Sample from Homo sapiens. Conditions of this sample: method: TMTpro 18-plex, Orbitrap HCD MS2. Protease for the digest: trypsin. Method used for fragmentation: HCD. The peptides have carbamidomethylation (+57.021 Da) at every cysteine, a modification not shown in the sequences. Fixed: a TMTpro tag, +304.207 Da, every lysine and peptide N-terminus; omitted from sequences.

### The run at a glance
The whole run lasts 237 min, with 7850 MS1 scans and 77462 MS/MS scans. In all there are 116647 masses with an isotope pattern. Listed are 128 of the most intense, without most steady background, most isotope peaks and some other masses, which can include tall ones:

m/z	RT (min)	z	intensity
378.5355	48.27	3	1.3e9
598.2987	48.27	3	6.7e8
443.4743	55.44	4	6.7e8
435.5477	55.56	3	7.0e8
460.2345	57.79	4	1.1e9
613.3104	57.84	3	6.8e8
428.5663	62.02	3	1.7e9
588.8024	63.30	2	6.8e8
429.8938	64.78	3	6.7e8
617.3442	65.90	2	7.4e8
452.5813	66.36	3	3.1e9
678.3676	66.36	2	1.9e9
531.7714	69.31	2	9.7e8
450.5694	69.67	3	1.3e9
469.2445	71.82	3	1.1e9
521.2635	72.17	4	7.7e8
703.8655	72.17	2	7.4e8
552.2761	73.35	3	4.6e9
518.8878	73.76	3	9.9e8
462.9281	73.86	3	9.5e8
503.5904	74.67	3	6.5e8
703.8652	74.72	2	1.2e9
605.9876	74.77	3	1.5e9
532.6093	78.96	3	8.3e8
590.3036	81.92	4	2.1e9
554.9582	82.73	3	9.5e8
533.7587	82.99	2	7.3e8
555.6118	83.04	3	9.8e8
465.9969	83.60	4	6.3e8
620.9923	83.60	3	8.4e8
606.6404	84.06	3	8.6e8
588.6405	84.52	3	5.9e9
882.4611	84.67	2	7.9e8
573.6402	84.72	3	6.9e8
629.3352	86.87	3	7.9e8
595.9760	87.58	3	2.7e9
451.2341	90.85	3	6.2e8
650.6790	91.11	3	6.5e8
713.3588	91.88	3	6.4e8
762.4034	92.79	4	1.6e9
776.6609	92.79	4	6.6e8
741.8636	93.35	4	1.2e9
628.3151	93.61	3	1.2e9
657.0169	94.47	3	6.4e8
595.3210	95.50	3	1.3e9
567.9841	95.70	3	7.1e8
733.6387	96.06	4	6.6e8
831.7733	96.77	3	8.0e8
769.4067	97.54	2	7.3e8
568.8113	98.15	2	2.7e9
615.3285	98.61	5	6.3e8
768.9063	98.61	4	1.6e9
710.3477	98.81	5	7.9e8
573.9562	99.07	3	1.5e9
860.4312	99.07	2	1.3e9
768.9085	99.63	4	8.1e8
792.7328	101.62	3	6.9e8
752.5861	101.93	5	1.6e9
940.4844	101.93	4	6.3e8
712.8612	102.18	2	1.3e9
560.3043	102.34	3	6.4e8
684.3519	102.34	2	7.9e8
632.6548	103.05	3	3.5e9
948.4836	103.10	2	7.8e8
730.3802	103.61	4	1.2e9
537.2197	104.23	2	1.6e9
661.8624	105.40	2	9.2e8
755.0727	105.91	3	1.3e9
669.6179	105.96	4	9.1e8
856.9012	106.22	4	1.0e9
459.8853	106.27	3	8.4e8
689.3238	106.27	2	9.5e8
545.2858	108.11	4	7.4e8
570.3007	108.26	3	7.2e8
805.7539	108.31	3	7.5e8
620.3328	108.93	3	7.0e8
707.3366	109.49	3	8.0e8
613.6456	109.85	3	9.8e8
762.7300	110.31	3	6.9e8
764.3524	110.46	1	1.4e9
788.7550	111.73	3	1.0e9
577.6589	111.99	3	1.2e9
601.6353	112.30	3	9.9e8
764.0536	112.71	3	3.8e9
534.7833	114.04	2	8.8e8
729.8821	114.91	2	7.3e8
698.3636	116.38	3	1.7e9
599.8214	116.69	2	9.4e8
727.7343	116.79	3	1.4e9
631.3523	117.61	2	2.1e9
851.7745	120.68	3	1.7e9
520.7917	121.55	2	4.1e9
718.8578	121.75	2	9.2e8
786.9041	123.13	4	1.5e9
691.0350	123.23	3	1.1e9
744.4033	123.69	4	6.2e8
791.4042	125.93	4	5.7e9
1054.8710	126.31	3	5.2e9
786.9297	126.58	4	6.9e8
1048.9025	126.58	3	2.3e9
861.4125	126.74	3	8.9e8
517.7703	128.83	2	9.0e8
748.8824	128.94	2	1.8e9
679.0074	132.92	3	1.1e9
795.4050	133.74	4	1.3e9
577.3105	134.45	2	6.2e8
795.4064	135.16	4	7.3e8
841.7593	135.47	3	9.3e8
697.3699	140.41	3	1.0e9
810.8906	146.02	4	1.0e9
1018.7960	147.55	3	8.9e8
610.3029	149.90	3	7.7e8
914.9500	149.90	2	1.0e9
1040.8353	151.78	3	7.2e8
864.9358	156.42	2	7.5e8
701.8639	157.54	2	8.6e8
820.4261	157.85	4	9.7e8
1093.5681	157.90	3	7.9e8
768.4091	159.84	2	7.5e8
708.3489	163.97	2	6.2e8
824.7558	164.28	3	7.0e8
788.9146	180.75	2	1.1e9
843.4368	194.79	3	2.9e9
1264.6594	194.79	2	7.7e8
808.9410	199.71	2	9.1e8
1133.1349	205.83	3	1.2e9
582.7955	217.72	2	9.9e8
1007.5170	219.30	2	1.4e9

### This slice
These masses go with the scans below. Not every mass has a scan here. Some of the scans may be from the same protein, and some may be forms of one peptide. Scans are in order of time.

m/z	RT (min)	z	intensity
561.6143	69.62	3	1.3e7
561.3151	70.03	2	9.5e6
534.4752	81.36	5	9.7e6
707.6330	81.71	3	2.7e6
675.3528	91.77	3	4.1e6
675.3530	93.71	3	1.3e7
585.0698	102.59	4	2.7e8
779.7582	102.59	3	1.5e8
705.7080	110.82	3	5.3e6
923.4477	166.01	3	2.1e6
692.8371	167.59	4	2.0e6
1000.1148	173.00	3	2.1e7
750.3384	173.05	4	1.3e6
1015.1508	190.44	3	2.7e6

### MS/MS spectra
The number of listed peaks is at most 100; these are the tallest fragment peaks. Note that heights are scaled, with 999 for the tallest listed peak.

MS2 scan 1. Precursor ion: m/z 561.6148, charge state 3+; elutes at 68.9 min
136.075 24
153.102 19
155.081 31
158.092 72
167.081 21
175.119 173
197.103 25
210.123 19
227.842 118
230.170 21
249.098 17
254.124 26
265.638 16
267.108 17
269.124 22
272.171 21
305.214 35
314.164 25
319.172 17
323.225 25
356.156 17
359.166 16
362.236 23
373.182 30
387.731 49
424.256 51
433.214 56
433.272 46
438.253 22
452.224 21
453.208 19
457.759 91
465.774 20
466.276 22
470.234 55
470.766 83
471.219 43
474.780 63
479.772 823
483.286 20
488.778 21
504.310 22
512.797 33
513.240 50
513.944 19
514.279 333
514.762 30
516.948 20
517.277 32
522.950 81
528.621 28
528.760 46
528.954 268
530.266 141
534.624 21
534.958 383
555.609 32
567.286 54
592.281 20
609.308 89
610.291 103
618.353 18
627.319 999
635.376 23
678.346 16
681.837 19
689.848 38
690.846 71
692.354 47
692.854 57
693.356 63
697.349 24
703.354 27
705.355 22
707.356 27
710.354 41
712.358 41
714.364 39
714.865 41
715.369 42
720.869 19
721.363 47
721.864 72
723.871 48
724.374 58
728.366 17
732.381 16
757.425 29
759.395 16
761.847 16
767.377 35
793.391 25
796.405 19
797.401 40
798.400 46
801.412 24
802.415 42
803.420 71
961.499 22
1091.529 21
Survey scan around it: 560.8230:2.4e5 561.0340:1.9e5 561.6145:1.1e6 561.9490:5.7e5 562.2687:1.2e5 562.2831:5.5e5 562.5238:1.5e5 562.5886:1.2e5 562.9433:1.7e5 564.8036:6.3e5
Possible identities:
  GAAGGRTT[+79.9663]PPGGGSR [80%]
  GAAGGRT[+79.9663]TPPGGGSR [20%]
The site of the modification is ambiguous.
Protein: Zinc finger protein 837 (ZNF837, Q96EG3)
Fragment ions for the leading candidate: {"155.081": "internal PG", "158.092": "y(1)-NH3", "175.119": "y(1)", "265.638": "y(6)++", "269.124": "internal PGGG", "305.214": "cleaved tag", "314.164": "y(7)++", "319.172": "y(3)", "356.156": "internal PGGGS", "359.166": "y(4)-NH3", "362.236": "b(1)", "387.731": "b(6)++", "433.214": "y(5)", "433.272": "b(2)", "438.253": "b(7)++", "453.208": "internal PPGGGS", "479.772": "b(8)-H3PO4++", "504.310": "b(3)", "513.240": "y(6)-NH3", "528.760": "b(8)++", "528.954": "precursor-H3PO4+++", "530.266": "y(6)", "555.609": "precursor-H2O+++", "609.308": "y(7)-H2O", "610.291": "y(7)-NH3", "618.353": "b(5)", "627.319": "y(7)", "710.354": "y(8)-H3PO4", "757.425": "b(6)-NH3"}

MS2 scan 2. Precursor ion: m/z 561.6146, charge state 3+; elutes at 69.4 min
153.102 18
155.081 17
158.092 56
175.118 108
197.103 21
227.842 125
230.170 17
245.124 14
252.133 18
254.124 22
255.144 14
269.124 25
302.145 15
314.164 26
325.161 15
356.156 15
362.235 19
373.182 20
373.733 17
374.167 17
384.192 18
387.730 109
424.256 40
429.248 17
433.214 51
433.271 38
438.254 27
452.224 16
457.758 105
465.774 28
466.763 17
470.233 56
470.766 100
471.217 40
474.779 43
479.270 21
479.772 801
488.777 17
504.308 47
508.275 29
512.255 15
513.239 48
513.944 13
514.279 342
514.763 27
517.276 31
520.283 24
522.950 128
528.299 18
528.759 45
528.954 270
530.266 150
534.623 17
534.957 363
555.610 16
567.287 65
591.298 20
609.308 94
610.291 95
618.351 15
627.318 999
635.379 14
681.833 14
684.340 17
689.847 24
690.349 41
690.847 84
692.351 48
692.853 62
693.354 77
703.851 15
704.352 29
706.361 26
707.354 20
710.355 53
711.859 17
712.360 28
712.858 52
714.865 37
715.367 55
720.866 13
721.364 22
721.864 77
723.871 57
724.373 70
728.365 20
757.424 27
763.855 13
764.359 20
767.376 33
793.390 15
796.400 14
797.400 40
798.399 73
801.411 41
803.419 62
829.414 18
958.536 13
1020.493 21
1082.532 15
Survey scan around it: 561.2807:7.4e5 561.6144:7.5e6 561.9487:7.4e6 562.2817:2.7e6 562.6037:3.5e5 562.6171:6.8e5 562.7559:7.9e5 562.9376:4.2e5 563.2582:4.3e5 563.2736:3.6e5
Possible identities:
  GAAGGRT[+79.9663]TPPGGGSR [60%]
  GAAGGRTT[+79.9663]PPGGGSR [40%]
The site of the modification is ambiguous.
Protein: Zinc finger protein 837 (ZNF837, Q96EG3)
Fragment ions for the leading candidate: {"155.081": "internal PG", "158.092": "y(1)-NH3", "175.118": "y(1)", "245.124": "y(2)-NH3", "252.133": "internal PPG", "269.124": "internal PGGG", "302.145": "y(3)-NH3", "314.164": "y(7)++", "356.156": "internal PGGGS", "362.235": "b(1)", "387.730": "b(6)++", "429.248": "b(7)-H3PO4++", "433.214": "y(5)", "433.271": "b(2)", "479.772": "b(8)-H3PO4++", "504.308": "b(3)", "512.255": "y(6)-H2O", "513.239": "y(6)-NH3", "528.299": "b(9)-H3PO4++", "528.759": "b(8)++", "528.954": "precursor-H3PO4+++", "530.266": "y(6)", "555.610": "precursor-H2O+++", "609.308": "y(7)-H2O", "610.291": "y(7)-NH3", "618.351": "b(5)", "627.318": "y(7)", "710.355": "y(8)-H2O", "728.365": "y(8)", "757.424": "b(6)-NH3", "958.536": "b(8)-H3PO4"}

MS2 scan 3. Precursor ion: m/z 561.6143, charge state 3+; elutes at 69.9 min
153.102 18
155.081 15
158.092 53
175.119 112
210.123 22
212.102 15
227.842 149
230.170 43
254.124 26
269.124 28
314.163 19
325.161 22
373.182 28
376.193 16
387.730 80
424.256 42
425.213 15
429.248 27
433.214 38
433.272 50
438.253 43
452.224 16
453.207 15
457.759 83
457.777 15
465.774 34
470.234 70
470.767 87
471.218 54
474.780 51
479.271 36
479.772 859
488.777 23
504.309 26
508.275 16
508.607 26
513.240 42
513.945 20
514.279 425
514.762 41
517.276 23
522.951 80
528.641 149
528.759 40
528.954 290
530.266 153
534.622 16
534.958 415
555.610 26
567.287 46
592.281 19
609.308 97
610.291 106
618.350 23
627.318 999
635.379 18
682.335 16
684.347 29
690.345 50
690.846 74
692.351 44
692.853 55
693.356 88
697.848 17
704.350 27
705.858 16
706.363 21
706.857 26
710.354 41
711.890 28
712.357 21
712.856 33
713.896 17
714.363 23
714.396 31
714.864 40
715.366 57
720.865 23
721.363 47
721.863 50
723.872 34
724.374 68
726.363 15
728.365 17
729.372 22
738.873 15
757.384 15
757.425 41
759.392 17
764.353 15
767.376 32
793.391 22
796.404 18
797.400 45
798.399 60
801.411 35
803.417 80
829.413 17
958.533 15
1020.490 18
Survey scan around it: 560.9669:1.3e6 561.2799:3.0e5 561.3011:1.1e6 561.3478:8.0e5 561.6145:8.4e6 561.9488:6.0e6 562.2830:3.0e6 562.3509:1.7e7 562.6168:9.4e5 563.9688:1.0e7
Possible identities:
  GAAGGRT[+79.9663]TPPGGGSR [55%]
  GAAGGRTT[+79.9663]PPGGGSR [40%]
The site of the modification is ambiguous.
Protein: Zinc finger protein 837 (ZNF837, Q96EG3)
Fragment ions for the leading candidate: {"155.081": "internal PG", "158.092": "y(1)-NH3", "175.119": "y(1)", "212.102": "internal PGG", "269.124": "internal PGGG", "314.163": "y(7)++", "376.193": "y(4)", "387.730": "b(6)++", "429.248": "b(7)-H3PO4++", "433.214": "y(5)", "433.272": "b(2)", "453.207": "internal PPGGGS", "479.772": "b(8)-H3PO4++", "504.309": "b(3)", "513.240": "y(6)-NH3", "528.759": "b(8)++", "528.954": "precursor-H3PO4+++", "530.266": "y(6)", "555.610": "precursor-H2O+++", "609.308": "y(7)-H2O", "610.291": "y(7)-NH3", "618.350": "b(5)", "627.318": "y(7)", "710.354": "y(8)-H2O", "728.365": "y(8)", "757.425": "b(6)-NH3", "958.533": "b(8)-H3PO4"}

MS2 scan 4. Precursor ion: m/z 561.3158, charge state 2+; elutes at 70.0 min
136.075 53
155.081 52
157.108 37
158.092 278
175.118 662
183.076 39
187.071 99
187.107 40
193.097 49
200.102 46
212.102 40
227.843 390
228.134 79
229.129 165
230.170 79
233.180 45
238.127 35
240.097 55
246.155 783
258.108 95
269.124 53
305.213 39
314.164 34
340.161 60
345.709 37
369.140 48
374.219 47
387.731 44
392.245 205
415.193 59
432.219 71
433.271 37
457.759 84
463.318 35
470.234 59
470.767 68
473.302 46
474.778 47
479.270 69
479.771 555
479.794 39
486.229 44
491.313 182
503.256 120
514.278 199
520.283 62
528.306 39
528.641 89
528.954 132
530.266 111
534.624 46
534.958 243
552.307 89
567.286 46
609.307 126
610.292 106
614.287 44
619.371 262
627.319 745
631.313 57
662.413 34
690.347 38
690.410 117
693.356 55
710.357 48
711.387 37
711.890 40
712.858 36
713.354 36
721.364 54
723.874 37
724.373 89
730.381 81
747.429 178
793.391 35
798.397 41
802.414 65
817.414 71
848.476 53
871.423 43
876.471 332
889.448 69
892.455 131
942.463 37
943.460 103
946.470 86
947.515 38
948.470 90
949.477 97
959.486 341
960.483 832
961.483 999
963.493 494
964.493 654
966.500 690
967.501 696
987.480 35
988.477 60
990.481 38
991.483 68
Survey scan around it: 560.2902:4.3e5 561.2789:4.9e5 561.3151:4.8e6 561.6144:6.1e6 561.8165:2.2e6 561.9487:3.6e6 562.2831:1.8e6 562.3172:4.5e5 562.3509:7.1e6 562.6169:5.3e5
Possible identities:
  SVQAGEAR [99%]
Protein: Glycogenin-2 (GYG2, O15488)
Fragment ions: {"157.108": "y(1)-H2O", "158.092": "y(1)-NH3", "175.118": "y(1)", "229.129": "y(2)-NH3", "240.097": "internal AGE-H2O", "246.155": "y(2)", "258.108": "internal AGE", "305.213": "cleaved tag", "392.245": "b(1)", "415.193": "y(4)-NH3", "432.219": "y(4)", "463.318": "a(2)", "473.302": "b(2)-H2O", "486.229": "y(5)-NH3", "491.313": "b(2)", "503.256": "y(5)", "552.307": "precursor-H2O++", "614.287": "y(6)-NH3", "619.371": "b(3)", "631.313": "y(6)", "662.413": "a(4)", "690.410": "b(4)", "713.354": "y(7)-NH3", "730.381": "y(7)", "747.429": "b(5)", "848.476": "a(6)", "876.471": "b(6)", "947.515": "b(7)"}

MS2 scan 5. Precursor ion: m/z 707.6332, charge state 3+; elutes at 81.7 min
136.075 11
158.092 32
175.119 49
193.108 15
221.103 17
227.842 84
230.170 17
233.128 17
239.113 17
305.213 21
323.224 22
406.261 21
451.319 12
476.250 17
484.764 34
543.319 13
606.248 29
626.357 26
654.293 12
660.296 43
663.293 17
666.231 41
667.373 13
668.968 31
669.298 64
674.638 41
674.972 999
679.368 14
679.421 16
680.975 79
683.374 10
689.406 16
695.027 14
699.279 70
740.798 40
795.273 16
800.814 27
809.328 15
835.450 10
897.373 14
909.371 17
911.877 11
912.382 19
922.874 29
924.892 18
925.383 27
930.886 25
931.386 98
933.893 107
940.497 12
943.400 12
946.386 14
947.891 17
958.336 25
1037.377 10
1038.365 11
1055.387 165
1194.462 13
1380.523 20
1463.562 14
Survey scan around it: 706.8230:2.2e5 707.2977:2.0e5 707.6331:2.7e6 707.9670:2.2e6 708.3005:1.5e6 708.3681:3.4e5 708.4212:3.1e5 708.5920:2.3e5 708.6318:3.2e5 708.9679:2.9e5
Possible identities:
  THT[+79.9663]GERPYACGDCGR [90%]
Protein: Zinc finger protein 837 (ZNF837, Q96EG3)
Fragment ions: {"136.075": "Imm-Y", "158.092": "y(1)-NH3", "175.119": "y(1)", "305.213": "cleaved tag", "406.261": "b(1)", "484.764": "b(6)-H3PO4++", "543.319": "b(2)", "606.248": "y(10)++", "626.357": "b(3)-H3PO4", "674.972": "precursor-H3PO4+++", "683.374": "b(4)-H3PO4", "699.279": "y(12)++", "740.798": "y(13)-H3PO4++", "795.273": "y(7)", "809.328": "y(14)-H3PO4++", "924.892": "b(14)-H3PO4++", "958.336": "y(8)", "1037.377": "y(9)-H2O", "1038.365": "y(9)-NH3", "1055.387": "y(9)", "1194.462": "y(10)-NH3", "1380.523": "y(12)-NH3"}

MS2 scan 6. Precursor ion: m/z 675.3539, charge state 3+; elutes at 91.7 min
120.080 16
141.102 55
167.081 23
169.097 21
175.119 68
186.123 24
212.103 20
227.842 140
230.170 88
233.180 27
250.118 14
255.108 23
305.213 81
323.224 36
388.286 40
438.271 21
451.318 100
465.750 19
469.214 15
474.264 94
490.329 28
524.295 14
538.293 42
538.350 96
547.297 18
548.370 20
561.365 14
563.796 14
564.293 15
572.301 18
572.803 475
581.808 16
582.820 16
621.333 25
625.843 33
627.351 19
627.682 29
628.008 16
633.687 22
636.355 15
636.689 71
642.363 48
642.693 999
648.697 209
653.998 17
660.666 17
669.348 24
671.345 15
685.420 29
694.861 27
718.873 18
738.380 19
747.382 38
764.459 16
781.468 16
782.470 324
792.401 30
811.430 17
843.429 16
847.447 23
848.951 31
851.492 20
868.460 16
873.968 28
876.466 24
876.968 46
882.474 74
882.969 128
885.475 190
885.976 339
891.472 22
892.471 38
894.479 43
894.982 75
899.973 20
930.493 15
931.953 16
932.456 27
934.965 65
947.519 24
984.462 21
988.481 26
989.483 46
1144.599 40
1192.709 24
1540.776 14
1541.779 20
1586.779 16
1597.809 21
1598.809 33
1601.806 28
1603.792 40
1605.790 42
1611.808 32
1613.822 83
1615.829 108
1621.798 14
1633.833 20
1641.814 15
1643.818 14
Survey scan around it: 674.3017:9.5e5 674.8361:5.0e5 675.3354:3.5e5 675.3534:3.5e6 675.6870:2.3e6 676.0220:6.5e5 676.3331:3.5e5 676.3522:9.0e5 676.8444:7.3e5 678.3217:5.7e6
Possible identities: unknown

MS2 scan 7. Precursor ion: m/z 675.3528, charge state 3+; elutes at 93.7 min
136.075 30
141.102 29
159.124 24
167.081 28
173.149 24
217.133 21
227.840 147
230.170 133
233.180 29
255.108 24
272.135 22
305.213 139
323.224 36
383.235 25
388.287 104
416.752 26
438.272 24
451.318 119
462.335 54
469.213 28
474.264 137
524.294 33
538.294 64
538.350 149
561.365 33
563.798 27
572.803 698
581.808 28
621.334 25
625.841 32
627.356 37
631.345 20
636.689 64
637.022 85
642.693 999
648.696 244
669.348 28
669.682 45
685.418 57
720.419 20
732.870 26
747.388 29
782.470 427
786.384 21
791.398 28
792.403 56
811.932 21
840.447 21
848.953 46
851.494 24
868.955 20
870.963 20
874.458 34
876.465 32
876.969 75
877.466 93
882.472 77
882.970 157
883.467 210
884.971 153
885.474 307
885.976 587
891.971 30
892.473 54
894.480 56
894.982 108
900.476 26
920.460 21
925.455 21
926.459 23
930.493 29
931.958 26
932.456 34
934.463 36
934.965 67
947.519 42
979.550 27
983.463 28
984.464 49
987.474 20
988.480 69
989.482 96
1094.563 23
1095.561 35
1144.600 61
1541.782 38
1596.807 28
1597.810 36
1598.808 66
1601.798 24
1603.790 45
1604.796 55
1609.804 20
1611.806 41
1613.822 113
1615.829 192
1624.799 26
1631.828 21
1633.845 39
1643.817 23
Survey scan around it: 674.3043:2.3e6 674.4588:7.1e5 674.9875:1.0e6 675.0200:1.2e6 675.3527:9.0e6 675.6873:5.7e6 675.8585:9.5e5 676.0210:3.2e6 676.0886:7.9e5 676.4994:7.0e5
Possible identities: no peptide assigned

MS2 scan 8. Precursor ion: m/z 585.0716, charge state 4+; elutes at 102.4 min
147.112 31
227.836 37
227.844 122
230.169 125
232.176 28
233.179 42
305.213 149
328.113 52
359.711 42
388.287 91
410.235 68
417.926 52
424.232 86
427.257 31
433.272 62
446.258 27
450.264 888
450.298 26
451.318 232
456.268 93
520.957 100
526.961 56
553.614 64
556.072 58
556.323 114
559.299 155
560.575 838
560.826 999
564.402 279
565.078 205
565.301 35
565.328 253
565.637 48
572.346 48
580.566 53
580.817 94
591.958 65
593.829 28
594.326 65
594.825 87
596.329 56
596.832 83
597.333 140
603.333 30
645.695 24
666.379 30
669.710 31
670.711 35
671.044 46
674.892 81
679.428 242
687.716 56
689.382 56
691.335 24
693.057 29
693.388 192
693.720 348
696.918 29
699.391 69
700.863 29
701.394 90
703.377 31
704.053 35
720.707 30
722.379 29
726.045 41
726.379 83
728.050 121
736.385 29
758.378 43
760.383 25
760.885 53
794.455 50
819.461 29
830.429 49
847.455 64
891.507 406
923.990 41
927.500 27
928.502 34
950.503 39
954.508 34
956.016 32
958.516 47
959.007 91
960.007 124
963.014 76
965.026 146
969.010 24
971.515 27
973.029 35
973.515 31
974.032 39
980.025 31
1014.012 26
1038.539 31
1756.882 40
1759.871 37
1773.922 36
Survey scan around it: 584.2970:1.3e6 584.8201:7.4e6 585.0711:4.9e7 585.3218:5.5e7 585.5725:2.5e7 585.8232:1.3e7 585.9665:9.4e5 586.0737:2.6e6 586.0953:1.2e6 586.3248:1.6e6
Possible identities:
  QREEKS[+79.9663]PDDLK [99%]
Protein: M-phase phosphoprotein 8 (MPHOSPH8, Q99549)
Fragment ions: {"305.213": "cleaved tag", "328.113": "internal PDD", "359.711": "b(3)++", "424.232": "b(4)++", "427.257": "b(5)+++", "433.272": "b(1)", "446.258": "y(5)++", "451.318": "y(1)", "553.614": "b(8)+++", "560.575": "precursor-H3PO4++++", "560.826": "precursor-H3PO4++++ 13C", "564.402": "y(2)", "572.346": "b(2)-NH3", "580.566": "precursor-H2O++++", "580.817": "precursor-NH3++++", "591.958": "b(9)+++", "674.892": "b(6)-H3PO4++", "679.428": "y(3)", "696.918": "y(7)-H3PO4++", "701.394": "b(3)-NH3", "794.455": "y(4)", "819.461": "a(4)", "830.429": "b(4)-NH3", "847.455": "b(4)", "891.507": "y(5)"}

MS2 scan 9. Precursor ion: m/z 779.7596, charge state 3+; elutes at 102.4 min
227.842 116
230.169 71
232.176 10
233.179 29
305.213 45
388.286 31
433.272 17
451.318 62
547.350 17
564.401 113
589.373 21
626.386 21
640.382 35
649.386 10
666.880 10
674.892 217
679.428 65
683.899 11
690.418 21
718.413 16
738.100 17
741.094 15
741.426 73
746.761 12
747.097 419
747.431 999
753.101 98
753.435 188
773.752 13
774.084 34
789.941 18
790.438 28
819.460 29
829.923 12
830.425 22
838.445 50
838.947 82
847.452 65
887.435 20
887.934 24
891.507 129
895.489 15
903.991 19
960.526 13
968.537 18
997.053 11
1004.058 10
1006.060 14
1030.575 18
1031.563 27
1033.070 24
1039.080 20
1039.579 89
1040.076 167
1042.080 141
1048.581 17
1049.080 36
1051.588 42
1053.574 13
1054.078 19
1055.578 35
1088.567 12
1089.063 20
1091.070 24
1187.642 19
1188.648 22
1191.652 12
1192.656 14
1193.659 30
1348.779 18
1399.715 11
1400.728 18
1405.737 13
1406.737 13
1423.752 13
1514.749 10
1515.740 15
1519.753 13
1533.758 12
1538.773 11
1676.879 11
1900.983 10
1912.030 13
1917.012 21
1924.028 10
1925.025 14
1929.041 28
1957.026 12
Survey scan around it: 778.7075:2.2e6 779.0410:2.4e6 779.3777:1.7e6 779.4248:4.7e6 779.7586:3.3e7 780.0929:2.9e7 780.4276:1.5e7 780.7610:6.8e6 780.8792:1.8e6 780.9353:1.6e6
The same neutral mass as scan 8, at another charge and at about the same time. Shared peaks include that scan's b(1), b(4), y(1), y(2), y(3) and y(5).
Possible identities:
  QREEKS[+79.9663]PDDLK [99%]
Protein: M-phase phosphoprotein 8 (MPHOSPH8, Q99549)
Fragment ions: {"305.213": "cleaved tag", "433.272": "b(1)", "451.318": "y(1)", "564.401": "y(2)", "589.373": "b(2)", "640.382": "b(5)++", "674.892": "b(6)-H3PO4++", "679.428": "y(3)", "690.418": "a(3)", "718.413": "b(3)", "747.097": "precursor-H3PO4+++", "747.431": "precursor-H3PO4+++ 13C", "773.752": "precursor-H2O+++", "774.084": "precursor-NH3+++", "819.460": "a(4)", "829.923": "b(8)++", "830.425": "b(4)-NH3", "838.445": "b(9)-H3PO4++", "838.947": "b(9)-H3PO4++ 13C", "847.452": "b(4)", "887.435": "b(9)++", "887.934": "b(9)++ 13C", "891.507": "y(5)", "960.526": "y(6)-H3PO4", "1348.779": "b(6)-H3PO4"}

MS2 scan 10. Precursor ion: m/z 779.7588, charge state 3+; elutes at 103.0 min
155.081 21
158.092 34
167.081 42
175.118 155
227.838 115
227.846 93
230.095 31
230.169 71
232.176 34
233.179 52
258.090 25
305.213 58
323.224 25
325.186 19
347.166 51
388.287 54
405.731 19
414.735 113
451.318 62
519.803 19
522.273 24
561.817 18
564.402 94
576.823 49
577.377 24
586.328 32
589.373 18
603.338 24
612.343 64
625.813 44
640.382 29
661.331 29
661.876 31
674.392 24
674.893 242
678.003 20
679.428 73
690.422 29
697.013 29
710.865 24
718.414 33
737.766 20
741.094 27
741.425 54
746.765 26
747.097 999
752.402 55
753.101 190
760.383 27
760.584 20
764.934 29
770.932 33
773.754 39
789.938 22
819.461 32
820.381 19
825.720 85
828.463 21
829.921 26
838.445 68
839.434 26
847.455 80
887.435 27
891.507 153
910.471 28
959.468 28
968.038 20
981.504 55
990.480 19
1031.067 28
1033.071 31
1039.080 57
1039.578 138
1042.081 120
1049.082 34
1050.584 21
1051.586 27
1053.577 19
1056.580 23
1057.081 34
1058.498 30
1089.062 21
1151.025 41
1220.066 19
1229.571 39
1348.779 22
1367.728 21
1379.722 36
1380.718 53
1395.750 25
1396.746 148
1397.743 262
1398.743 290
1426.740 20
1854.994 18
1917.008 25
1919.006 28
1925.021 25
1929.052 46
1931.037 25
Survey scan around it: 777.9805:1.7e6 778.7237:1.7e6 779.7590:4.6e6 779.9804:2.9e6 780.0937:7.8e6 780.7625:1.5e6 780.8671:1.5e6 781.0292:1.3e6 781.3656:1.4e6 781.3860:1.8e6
Same precursor as scan 9. Shared peaks include scan 9's b(4), b(5)++, b(8)++, b(9)++, y(1), y(2), y(3) and y(5).
Possible identities:
  QREEKS[+79.9663]PDDLK [99%]
Protein: M-phase phosphoprotein 8 (MPHOSPH8, Q99549)
Fragment ions: {"305.213": "cleaved tag", "451.318": "y(1)", "564.402": "y(2)", "589.373": "b(2)", "640.382": "b(5)++", "674.893": "b(6)-H3PO4++", "679.428": "y(3)", "690.422": "a(3)", "718.414": "b(3)", "747.097": "precursor-H3PO4+++", "773.754": "precursor-H2O+++", "819.461": "a(4)", "829.921": "b(8)++", "838.445": "b(9)-H3PO4++", "847.455": "b(4)", "887.435": "b(9)++", "891.507": "y(5)", "1058.498": "y(6)", "1348.779": "b(6)-H3PO4"}

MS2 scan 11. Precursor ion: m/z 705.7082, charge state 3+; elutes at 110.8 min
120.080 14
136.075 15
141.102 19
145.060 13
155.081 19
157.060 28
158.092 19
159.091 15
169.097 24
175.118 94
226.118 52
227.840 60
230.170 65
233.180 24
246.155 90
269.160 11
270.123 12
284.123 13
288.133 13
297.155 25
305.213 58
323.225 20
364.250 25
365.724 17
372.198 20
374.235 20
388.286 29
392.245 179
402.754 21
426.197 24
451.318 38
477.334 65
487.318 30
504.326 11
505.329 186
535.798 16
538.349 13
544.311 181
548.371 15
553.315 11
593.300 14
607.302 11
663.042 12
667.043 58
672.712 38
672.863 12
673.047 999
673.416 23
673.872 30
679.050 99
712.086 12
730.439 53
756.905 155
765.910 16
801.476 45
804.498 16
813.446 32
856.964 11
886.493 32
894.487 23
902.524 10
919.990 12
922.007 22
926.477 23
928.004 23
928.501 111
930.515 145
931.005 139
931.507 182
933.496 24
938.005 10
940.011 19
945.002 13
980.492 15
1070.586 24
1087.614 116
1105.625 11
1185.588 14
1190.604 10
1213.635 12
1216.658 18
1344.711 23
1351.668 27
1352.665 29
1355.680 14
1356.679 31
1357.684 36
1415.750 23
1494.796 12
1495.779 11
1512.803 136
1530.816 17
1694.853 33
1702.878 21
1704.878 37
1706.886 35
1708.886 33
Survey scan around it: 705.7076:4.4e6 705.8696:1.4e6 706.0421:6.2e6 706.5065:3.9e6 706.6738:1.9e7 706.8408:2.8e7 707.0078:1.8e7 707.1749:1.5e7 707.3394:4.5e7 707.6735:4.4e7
Possible identities:
  SIPAGAEPGEKGS[+79.9663]AR [99%]
Protein: Jupiter microtubule associated homolog 2 (JPT2, Q9H910)
Fragment ions: {"141.102": "internal PA-CO", "155.081": "internal PG", "158.092": "y(1)-NH3", "169.097": "internal PA", "175.118": "y(1)", "226.118": "internal PAG", "246.155": "y(2)", "284.123": "internal EPG", "297.155": "internal PAGA", "305.213": "cleaved tag", "364.250": "a(1)", "372.198": "y(4)-H3PO4", "392.245": "b(1)", "402.754": "y(5)-H3PO4++", "426.197": "internal PAGAE", "477.334": "a(2)", "487.318": "b(2)-H2O", "505.329": "b(2)", "544.311": "y(8)-H3PO4++", "593.300": "y(8)++", "672.863": "y(11)-H3PO4++", "673.047": "precursor-H3PO4+++", "673.416": "b(4)", "730.439": "b(5)", "756.905": "y(13)-H3PO4++", "801.476": "b(6)", "804.498": "y(5)-H3PO4", "813.446": "y(14)-H3PO4++", "886.493": "b(13)-H3PO4++", "902.524": "a(7)", "922.007": "b(14)-H3PO4++", "926.477": "b(13)-H2O++", "930.515": "b(7)", "1087.614": "y(8)-H3PO4", "1185.588": "y(8)", "1213.635": "b(10)", "1216.658": "y(9)-H3PO4", "1344.711": "y(11)-H3PO4", "1415.750": "y(12)-H3PO4", "1512.803": "y(13)-H3PO4"}

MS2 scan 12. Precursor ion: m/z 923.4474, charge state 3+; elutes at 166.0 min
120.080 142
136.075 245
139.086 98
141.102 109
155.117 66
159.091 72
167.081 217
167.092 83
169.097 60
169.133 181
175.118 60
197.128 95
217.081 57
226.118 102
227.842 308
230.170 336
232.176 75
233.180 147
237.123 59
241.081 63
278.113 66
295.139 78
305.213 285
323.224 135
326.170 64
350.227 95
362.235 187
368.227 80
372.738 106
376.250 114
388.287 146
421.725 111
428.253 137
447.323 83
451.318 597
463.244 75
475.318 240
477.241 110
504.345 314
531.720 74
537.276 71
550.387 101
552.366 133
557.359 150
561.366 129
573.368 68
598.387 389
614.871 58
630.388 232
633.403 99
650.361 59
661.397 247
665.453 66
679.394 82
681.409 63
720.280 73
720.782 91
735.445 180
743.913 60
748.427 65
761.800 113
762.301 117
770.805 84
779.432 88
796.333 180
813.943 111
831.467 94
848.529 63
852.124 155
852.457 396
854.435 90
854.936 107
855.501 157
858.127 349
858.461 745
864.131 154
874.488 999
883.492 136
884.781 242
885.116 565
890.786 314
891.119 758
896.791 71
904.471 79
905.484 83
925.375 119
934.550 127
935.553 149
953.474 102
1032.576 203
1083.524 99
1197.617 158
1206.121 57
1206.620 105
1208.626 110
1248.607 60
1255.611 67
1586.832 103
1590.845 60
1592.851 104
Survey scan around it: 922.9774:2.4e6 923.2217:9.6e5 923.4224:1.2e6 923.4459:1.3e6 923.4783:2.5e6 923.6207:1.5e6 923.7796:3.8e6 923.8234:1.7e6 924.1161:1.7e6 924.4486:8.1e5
Possible identities:
  GLWST[+79.9663]DS[+79.9663]AEEDKETK [90%]
  GLWS[+79.9663]TDS[+79.9663]AEEDKETK [10%]
The site of the modification is ambiguous.
Protein: M-phase phosphoprotein 8 (MPHOSPH8, Q99549)
Fragment ions for the leading candidate: {"159.091": "Imm-W", "305.213": "cleaved tag", "362.235": "b(1)", "447.323": "a(2)", "451.318": "y(1)", "475.318": "b(2)", "552.366": "y(2)", "557.359": "y(4)++", "614.871": "y(5)++", "633.403": "a(3)", "661.397": "b(3)", "679.394": "y(6)++", "681.409": "y(3)", "743.913": "y(7)++", "748.427": "b(4)", "779.432": "y(8)++", "813.943": "y(9)-H3PO4++", "831.467": "b(5)-H3PO4", "890.786": "precursor-H3PO4+++", "891.119": "precursor-H3PO4+++ 13C"}

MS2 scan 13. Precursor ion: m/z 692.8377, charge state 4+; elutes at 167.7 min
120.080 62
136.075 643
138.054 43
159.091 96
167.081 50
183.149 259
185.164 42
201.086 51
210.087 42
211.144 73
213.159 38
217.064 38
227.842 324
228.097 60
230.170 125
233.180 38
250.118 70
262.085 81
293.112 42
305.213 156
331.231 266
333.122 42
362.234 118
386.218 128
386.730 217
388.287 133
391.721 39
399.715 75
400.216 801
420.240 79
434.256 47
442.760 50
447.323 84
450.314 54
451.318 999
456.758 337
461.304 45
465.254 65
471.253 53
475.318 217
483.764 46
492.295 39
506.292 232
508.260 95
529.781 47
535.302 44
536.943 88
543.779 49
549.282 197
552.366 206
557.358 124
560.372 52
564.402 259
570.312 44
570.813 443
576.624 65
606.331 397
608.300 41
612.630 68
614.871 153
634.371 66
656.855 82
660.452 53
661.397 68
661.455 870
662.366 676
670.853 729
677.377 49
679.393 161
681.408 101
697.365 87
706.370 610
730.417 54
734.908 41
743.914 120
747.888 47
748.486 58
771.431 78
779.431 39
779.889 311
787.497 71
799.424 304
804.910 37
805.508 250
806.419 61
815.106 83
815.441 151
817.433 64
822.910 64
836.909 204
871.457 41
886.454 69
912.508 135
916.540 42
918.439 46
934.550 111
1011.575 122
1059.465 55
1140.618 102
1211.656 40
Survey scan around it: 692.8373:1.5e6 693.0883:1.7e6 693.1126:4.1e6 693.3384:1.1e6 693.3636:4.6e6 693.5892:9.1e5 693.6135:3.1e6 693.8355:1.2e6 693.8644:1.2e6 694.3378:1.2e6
The same neutral mass as scan 12, at another charge, but 2 min later. A modification may sit on another residue here, which would move the fragments between the two sites. Shared peaks include that scan's y(1), y(2), y(3), y(4)++, y(5)++, y(6)++, y(7)++ and y(8)++.
Possible identities:
  GLWS[+79.9663]TDS[+79.9663]AEEDKETK [65%]
  GLWST[+79.9663]DS[+79.9663]AEEDKETK [15%]
  GLWS[+79.9663]T[+79.9663]DSAEEDKETK [15%]
The site of the modification is ambiguous.
Protein: M-phase phosphoprotein 8 (MPHOSPH8, Q99549)
Fragment ions for the leading candidate: {"159.091": "Imm-W", "305.213": "cleaved tag", "362.234": "b(1)", "447.323": "a(2)", "451.318": "y(1)", "475.318": "b(2)", "552.366": "y(2)", "557.358": "y(4)++", "614.871": "y(5)++", "661.397": "b(3)", "679.393": "y(6)++", "681.408": "y(3)", "730.417": "b(4)-H3PO4", "734.908": "y(7)-H2O++", "743.914": "y(7)++", "779.431": "y(8)++", "871.457": "y(10)-H3PO4++"}

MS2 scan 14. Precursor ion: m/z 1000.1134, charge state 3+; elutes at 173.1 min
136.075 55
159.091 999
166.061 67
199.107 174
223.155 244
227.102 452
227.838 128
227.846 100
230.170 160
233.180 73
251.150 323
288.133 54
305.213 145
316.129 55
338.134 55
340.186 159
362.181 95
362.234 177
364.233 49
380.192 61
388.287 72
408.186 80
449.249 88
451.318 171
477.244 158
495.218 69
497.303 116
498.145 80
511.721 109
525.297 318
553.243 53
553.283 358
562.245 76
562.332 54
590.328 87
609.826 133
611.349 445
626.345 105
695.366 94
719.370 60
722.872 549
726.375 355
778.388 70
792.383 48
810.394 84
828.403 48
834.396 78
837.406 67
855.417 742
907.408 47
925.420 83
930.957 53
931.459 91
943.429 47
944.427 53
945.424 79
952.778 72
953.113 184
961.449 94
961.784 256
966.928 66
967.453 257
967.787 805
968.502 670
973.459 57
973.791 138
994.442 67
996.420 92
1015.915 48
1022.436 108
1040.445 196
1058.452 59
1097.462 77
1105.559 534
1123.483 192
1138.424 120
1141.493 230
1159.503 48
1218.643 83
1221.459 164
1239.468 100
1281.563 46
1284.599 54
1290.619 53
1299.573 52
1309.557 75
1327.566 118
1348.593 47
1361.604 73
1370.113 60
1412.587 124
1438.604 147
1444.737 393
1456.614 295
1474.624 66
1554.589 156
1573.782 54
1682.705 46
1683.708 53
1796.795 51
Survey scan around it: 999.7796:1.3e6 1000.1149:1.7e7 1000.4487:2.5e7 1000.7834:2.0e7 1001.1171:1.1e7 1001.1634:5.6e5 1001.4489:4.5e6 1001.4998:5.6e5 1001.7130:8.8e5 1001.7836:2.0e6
Possible identities:
  GYTS[+79.9663]DDDTWEPEIHLEDCK [95%]
Protein: M-phase phosphoprotein 8 (MPHOSPH8, Q99549)
Fragment ions: {"136.075": "Imm-Y", "159.091": "Imm-W", "199.107": "internal EP-CO", "223.155": "internal IH-CO", "227.102": "internal EP", "251.150": "internal IH", "288.133": "internal TW", "305.213": "cleaved tag", "316.129": "internal WE", "340.186": "internal PEI", "362.181": "internal EIH-H2O", "362.234": "b(1)", "364.233": "internal IHL", "380.192": "internal EIH", "451.318": "y(1)", "477.244": "internal PEIH", "495.218": "internal HLED", "497.303": "a(2)", "525.297": "b(2)", "553.283": "y(6)++", "590.328": "internal PEIHL", "609.826": "y(7)++", "611.349": "y(2)", "626.345": "b(3)", "695.366": "b(4)-H3PO4", "719.370": "internal PEIHLE", "722.872": "y(9)++", "726.375": "y(3)", "778.388": "y(10)-H2O++", "810.394": "b(5)-H3PO4", "837.406": "y(4)-H2O", "855.417": "y(4)", "925.420": "b(6)-H3PO4", "930.957": "y(12)++", "931.459": "y(12)++ 13C", "966.928": "b(14)-H3PO4++", "967.453": "precursor-H3PO4+++", "967.787": "precursor-H3PO4+++ 13C", "968.502": "y(5)", "994.442": "precursor-NH3+++", "1015.915": "b(14)++", "1040.445": "b(7)-H3PO4", "1105.559": "y(6)", "1138.424": "b(7)", "1141.493": "b(8)-H3PO4", "1218.643": "y(7)", "1221.459": "b(8)-H2O", "1239.468": "b(8)", "1327.566": "b(9)-H3PO4", "1444.737": "y(9)", "1456.614": "b(10)-H3PO4", "1554.589": "b(10)", "1573.782": "y(10)", "1682.705": "b(12)-H3PO4", "1683.708": "b(12)-H3PO4 13C"}

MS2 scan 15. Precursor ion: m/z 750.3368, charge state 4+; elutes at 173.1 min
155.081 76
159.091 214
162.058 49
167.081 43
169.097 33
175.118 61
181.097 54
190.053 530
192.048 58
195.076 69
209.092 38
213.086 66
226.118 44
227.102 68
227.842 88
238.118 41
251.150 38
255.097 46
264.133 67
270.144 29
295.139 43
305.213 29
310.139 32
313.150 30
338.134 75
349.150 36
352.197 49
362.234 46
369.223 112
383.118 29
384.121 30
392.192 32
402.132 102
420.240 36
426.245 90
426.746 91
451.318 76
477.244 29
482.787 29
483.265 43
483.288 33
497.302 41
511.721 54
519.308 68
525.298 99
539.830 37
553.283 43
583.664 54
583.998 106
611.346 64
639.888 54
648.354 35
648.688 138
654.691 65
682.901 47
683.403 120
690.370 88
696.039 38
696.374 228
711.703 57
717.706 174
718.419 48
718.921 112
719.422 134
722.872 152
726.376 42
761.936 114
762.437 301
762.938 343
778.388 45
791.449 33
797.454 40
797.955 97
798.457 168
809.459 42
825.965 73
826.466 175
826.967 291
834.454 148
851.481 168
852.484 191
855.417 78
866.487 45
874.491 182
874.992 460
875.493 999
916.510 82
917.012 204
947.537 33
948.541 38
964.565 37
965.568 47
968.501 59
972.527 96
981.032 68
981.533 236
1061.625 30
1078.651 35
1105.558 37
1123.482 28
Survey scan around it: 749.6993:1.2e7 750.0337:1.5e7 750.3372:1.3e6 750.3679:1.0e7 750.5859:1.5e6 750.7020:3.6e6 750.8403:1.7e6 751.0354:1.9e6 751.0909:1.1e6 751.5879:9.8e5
Possible identities:
  GYTS[+79.9663]DDDTWEPEIHLEDCK [35%]
  GYT[+79.9663]SDDDTWEPEIHLEDCK [25%]
  GYTSDDDT[+79.9663]WEPEIHLEDCK [20%]
  GY[+79.9663]TSDDDTWEPEIHLEDCK [5%]
The site of the modification is ambiguous.
Protein: M-phase phosphoprotein 8 (MPHOSPH8, Q99549)
Fragment ions for the leading candidate: {"159.091": "Imm-W", "305.213": "cleaved tag", "362.234": "b(1)", "451.318": "y(1)", "497.302": "a(2)", "525.298": "b(2)", "553.283": "y(6)++", "611.346": "y(2)", "722.872": "y(9)++", "726.376": "y(3)", "778.388": "y(10)-H2O++", "855.417": "y(4)", "968.501": "y(5)", "1105.558": "y(6)"}

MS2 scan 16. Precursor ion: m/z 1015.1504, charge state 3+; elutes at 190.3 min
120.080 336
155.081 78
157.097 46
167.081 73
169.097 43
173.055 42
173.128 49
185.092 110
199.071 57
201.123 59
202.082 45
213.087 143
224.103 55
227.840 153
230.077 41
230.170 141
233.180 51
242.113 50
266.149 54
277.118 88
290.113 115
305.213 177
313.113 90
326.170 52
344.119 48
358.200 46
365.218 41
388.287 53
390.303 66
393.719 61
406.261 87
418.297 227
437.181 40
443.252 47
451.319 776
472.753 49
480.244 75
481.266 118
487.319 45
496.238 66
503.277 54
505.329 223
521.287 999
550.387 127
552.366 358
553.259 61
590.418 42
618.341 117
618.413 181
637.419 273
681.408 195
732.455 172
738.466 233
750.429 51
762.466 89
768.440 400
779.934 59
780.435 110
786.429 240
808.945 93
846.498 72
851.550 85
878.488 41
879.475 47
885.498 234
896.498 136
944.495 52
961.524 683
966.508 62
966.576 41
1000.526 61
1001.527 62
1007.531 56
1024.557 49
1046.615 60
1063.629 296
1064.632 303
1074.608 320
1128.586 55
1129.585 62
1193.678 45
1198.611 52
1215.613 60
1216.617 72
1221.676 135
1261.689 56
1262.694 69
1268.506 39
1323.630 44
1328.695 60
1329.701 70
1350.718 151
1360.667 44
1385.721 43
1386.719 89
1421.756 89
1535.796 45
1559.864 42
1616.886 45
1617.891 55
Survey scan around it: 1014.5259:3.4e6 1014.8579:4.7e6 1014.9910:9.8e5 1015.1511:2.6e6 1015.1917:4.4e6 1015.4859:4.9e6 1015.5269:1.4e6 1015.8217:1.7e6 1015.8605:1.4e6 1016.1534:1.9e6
Possible identities:
  LSLNNDIFEANSDS[+79.9663]DQQSETK [70%]
  LSLNNDIFEANS[+79.9663]DSDQQSETK [30%]
The site of the modification is ambiguous.
Protein: M-phase phosphoprotein 8 (MPHOSPH8, Q99549)
Fragment ions for the leading candidate: {"120.080": "Imm-F", "173.128": "internal SL-CO", "201.123": "internal SL", "202.082": "internal NS", "230.077": "internal ND", "277.118": "internal FE", "305.213": "cleaved tag", "344.119": "internal NND", "390.303": "a(1)", "418.297": "b(1)", "451.319": "y(1)", "487.319": "b(2)-H2O", "505.329": "b(2)", "552.366": "y(2)", "590.418": "a(3)", "618.413": "b(3)", "681.408": "y(3)", "732.455": "b(4)", "750.429": "y(4)-H2O", "768.440": "y(4)", "846.498": "b(5)", "878.488": "y(5)-H2O", "879.475": "y(5)-NH3", "896.498": "y(5)", "944.495": "b(6)-NH3", "961.524": "b(6)", "1007.531": "y(6)-NH3", "1024.557": "y(6)", "1046.615": "a(7)", "1074.608": "b(7)", "1193.678": "a(8)", "1221.676": "b(8)", "1323.630": "y(9)-H3PO4", "1350.718": "b(9)", "1421.756": "b(10)", "1535.796": "b(11)"}

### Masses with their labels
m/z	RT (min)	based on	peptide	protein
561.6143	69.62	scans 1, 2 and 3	GAAGGRTT[+79.9663]PPGGGSR (site uncertain)	ZNF837
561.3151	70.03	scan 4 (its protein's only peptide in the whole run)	SVQAGEAR	GYG2 (rests on one peptide)
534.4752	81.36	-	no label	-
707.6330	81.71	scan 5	THT[+79.9663]GERPYACGDCGR	ZNF837
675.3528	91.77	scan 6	no label	-
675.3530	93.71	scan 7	no label	-
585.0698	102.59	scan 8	QREEKS[+79.9663]PDDLK	MPHOSPH8
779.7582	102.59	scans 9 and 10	QREEKS[+79.9663]PDDLK	MPHOSPH8
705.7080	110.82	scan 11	SIPAGAEPGEKGS[+79.9663]AR	JPT2
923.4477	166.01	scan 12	GLWST[+79.9663]DS[+79.9663]AEEDKETK (site uncertain)	MPHOSPH8
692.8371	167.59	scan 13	GLWS[+79.9663]TDS[+79.9663]AEEDKETK (site uncertain)	MPHOSPH8
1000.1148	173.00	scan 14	GYTS[+79.9663]DDDTWEPEIHLEDCK	MPHOSPH8
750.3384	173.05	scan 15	GYTS[+79.9663]DDDTWEPEIHLEDCK (site uncertain)	MPHOSPH8
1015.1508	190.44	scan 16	LSLNNDIFEANSDS[+79.9663]DQQSETK (site uncertain)	MPHOSPH8

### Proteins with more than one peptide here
- Scans 1, 2, 3 and 5: 2 peptides of Zinc finger protein 837 (ZNF837, Q96EG3). These scans cover residues 52-66 and 496-510 of its 531 residues.
- Scans 8, 9, 10, 12, 13, 14, 15 and 16: 4 peptides of M-phase phosphoprotein 8 (MPHOSPH8, Q99549). These scans cover residues 82-100, 125-145, 159-169 and 397-411 of its 860 residues.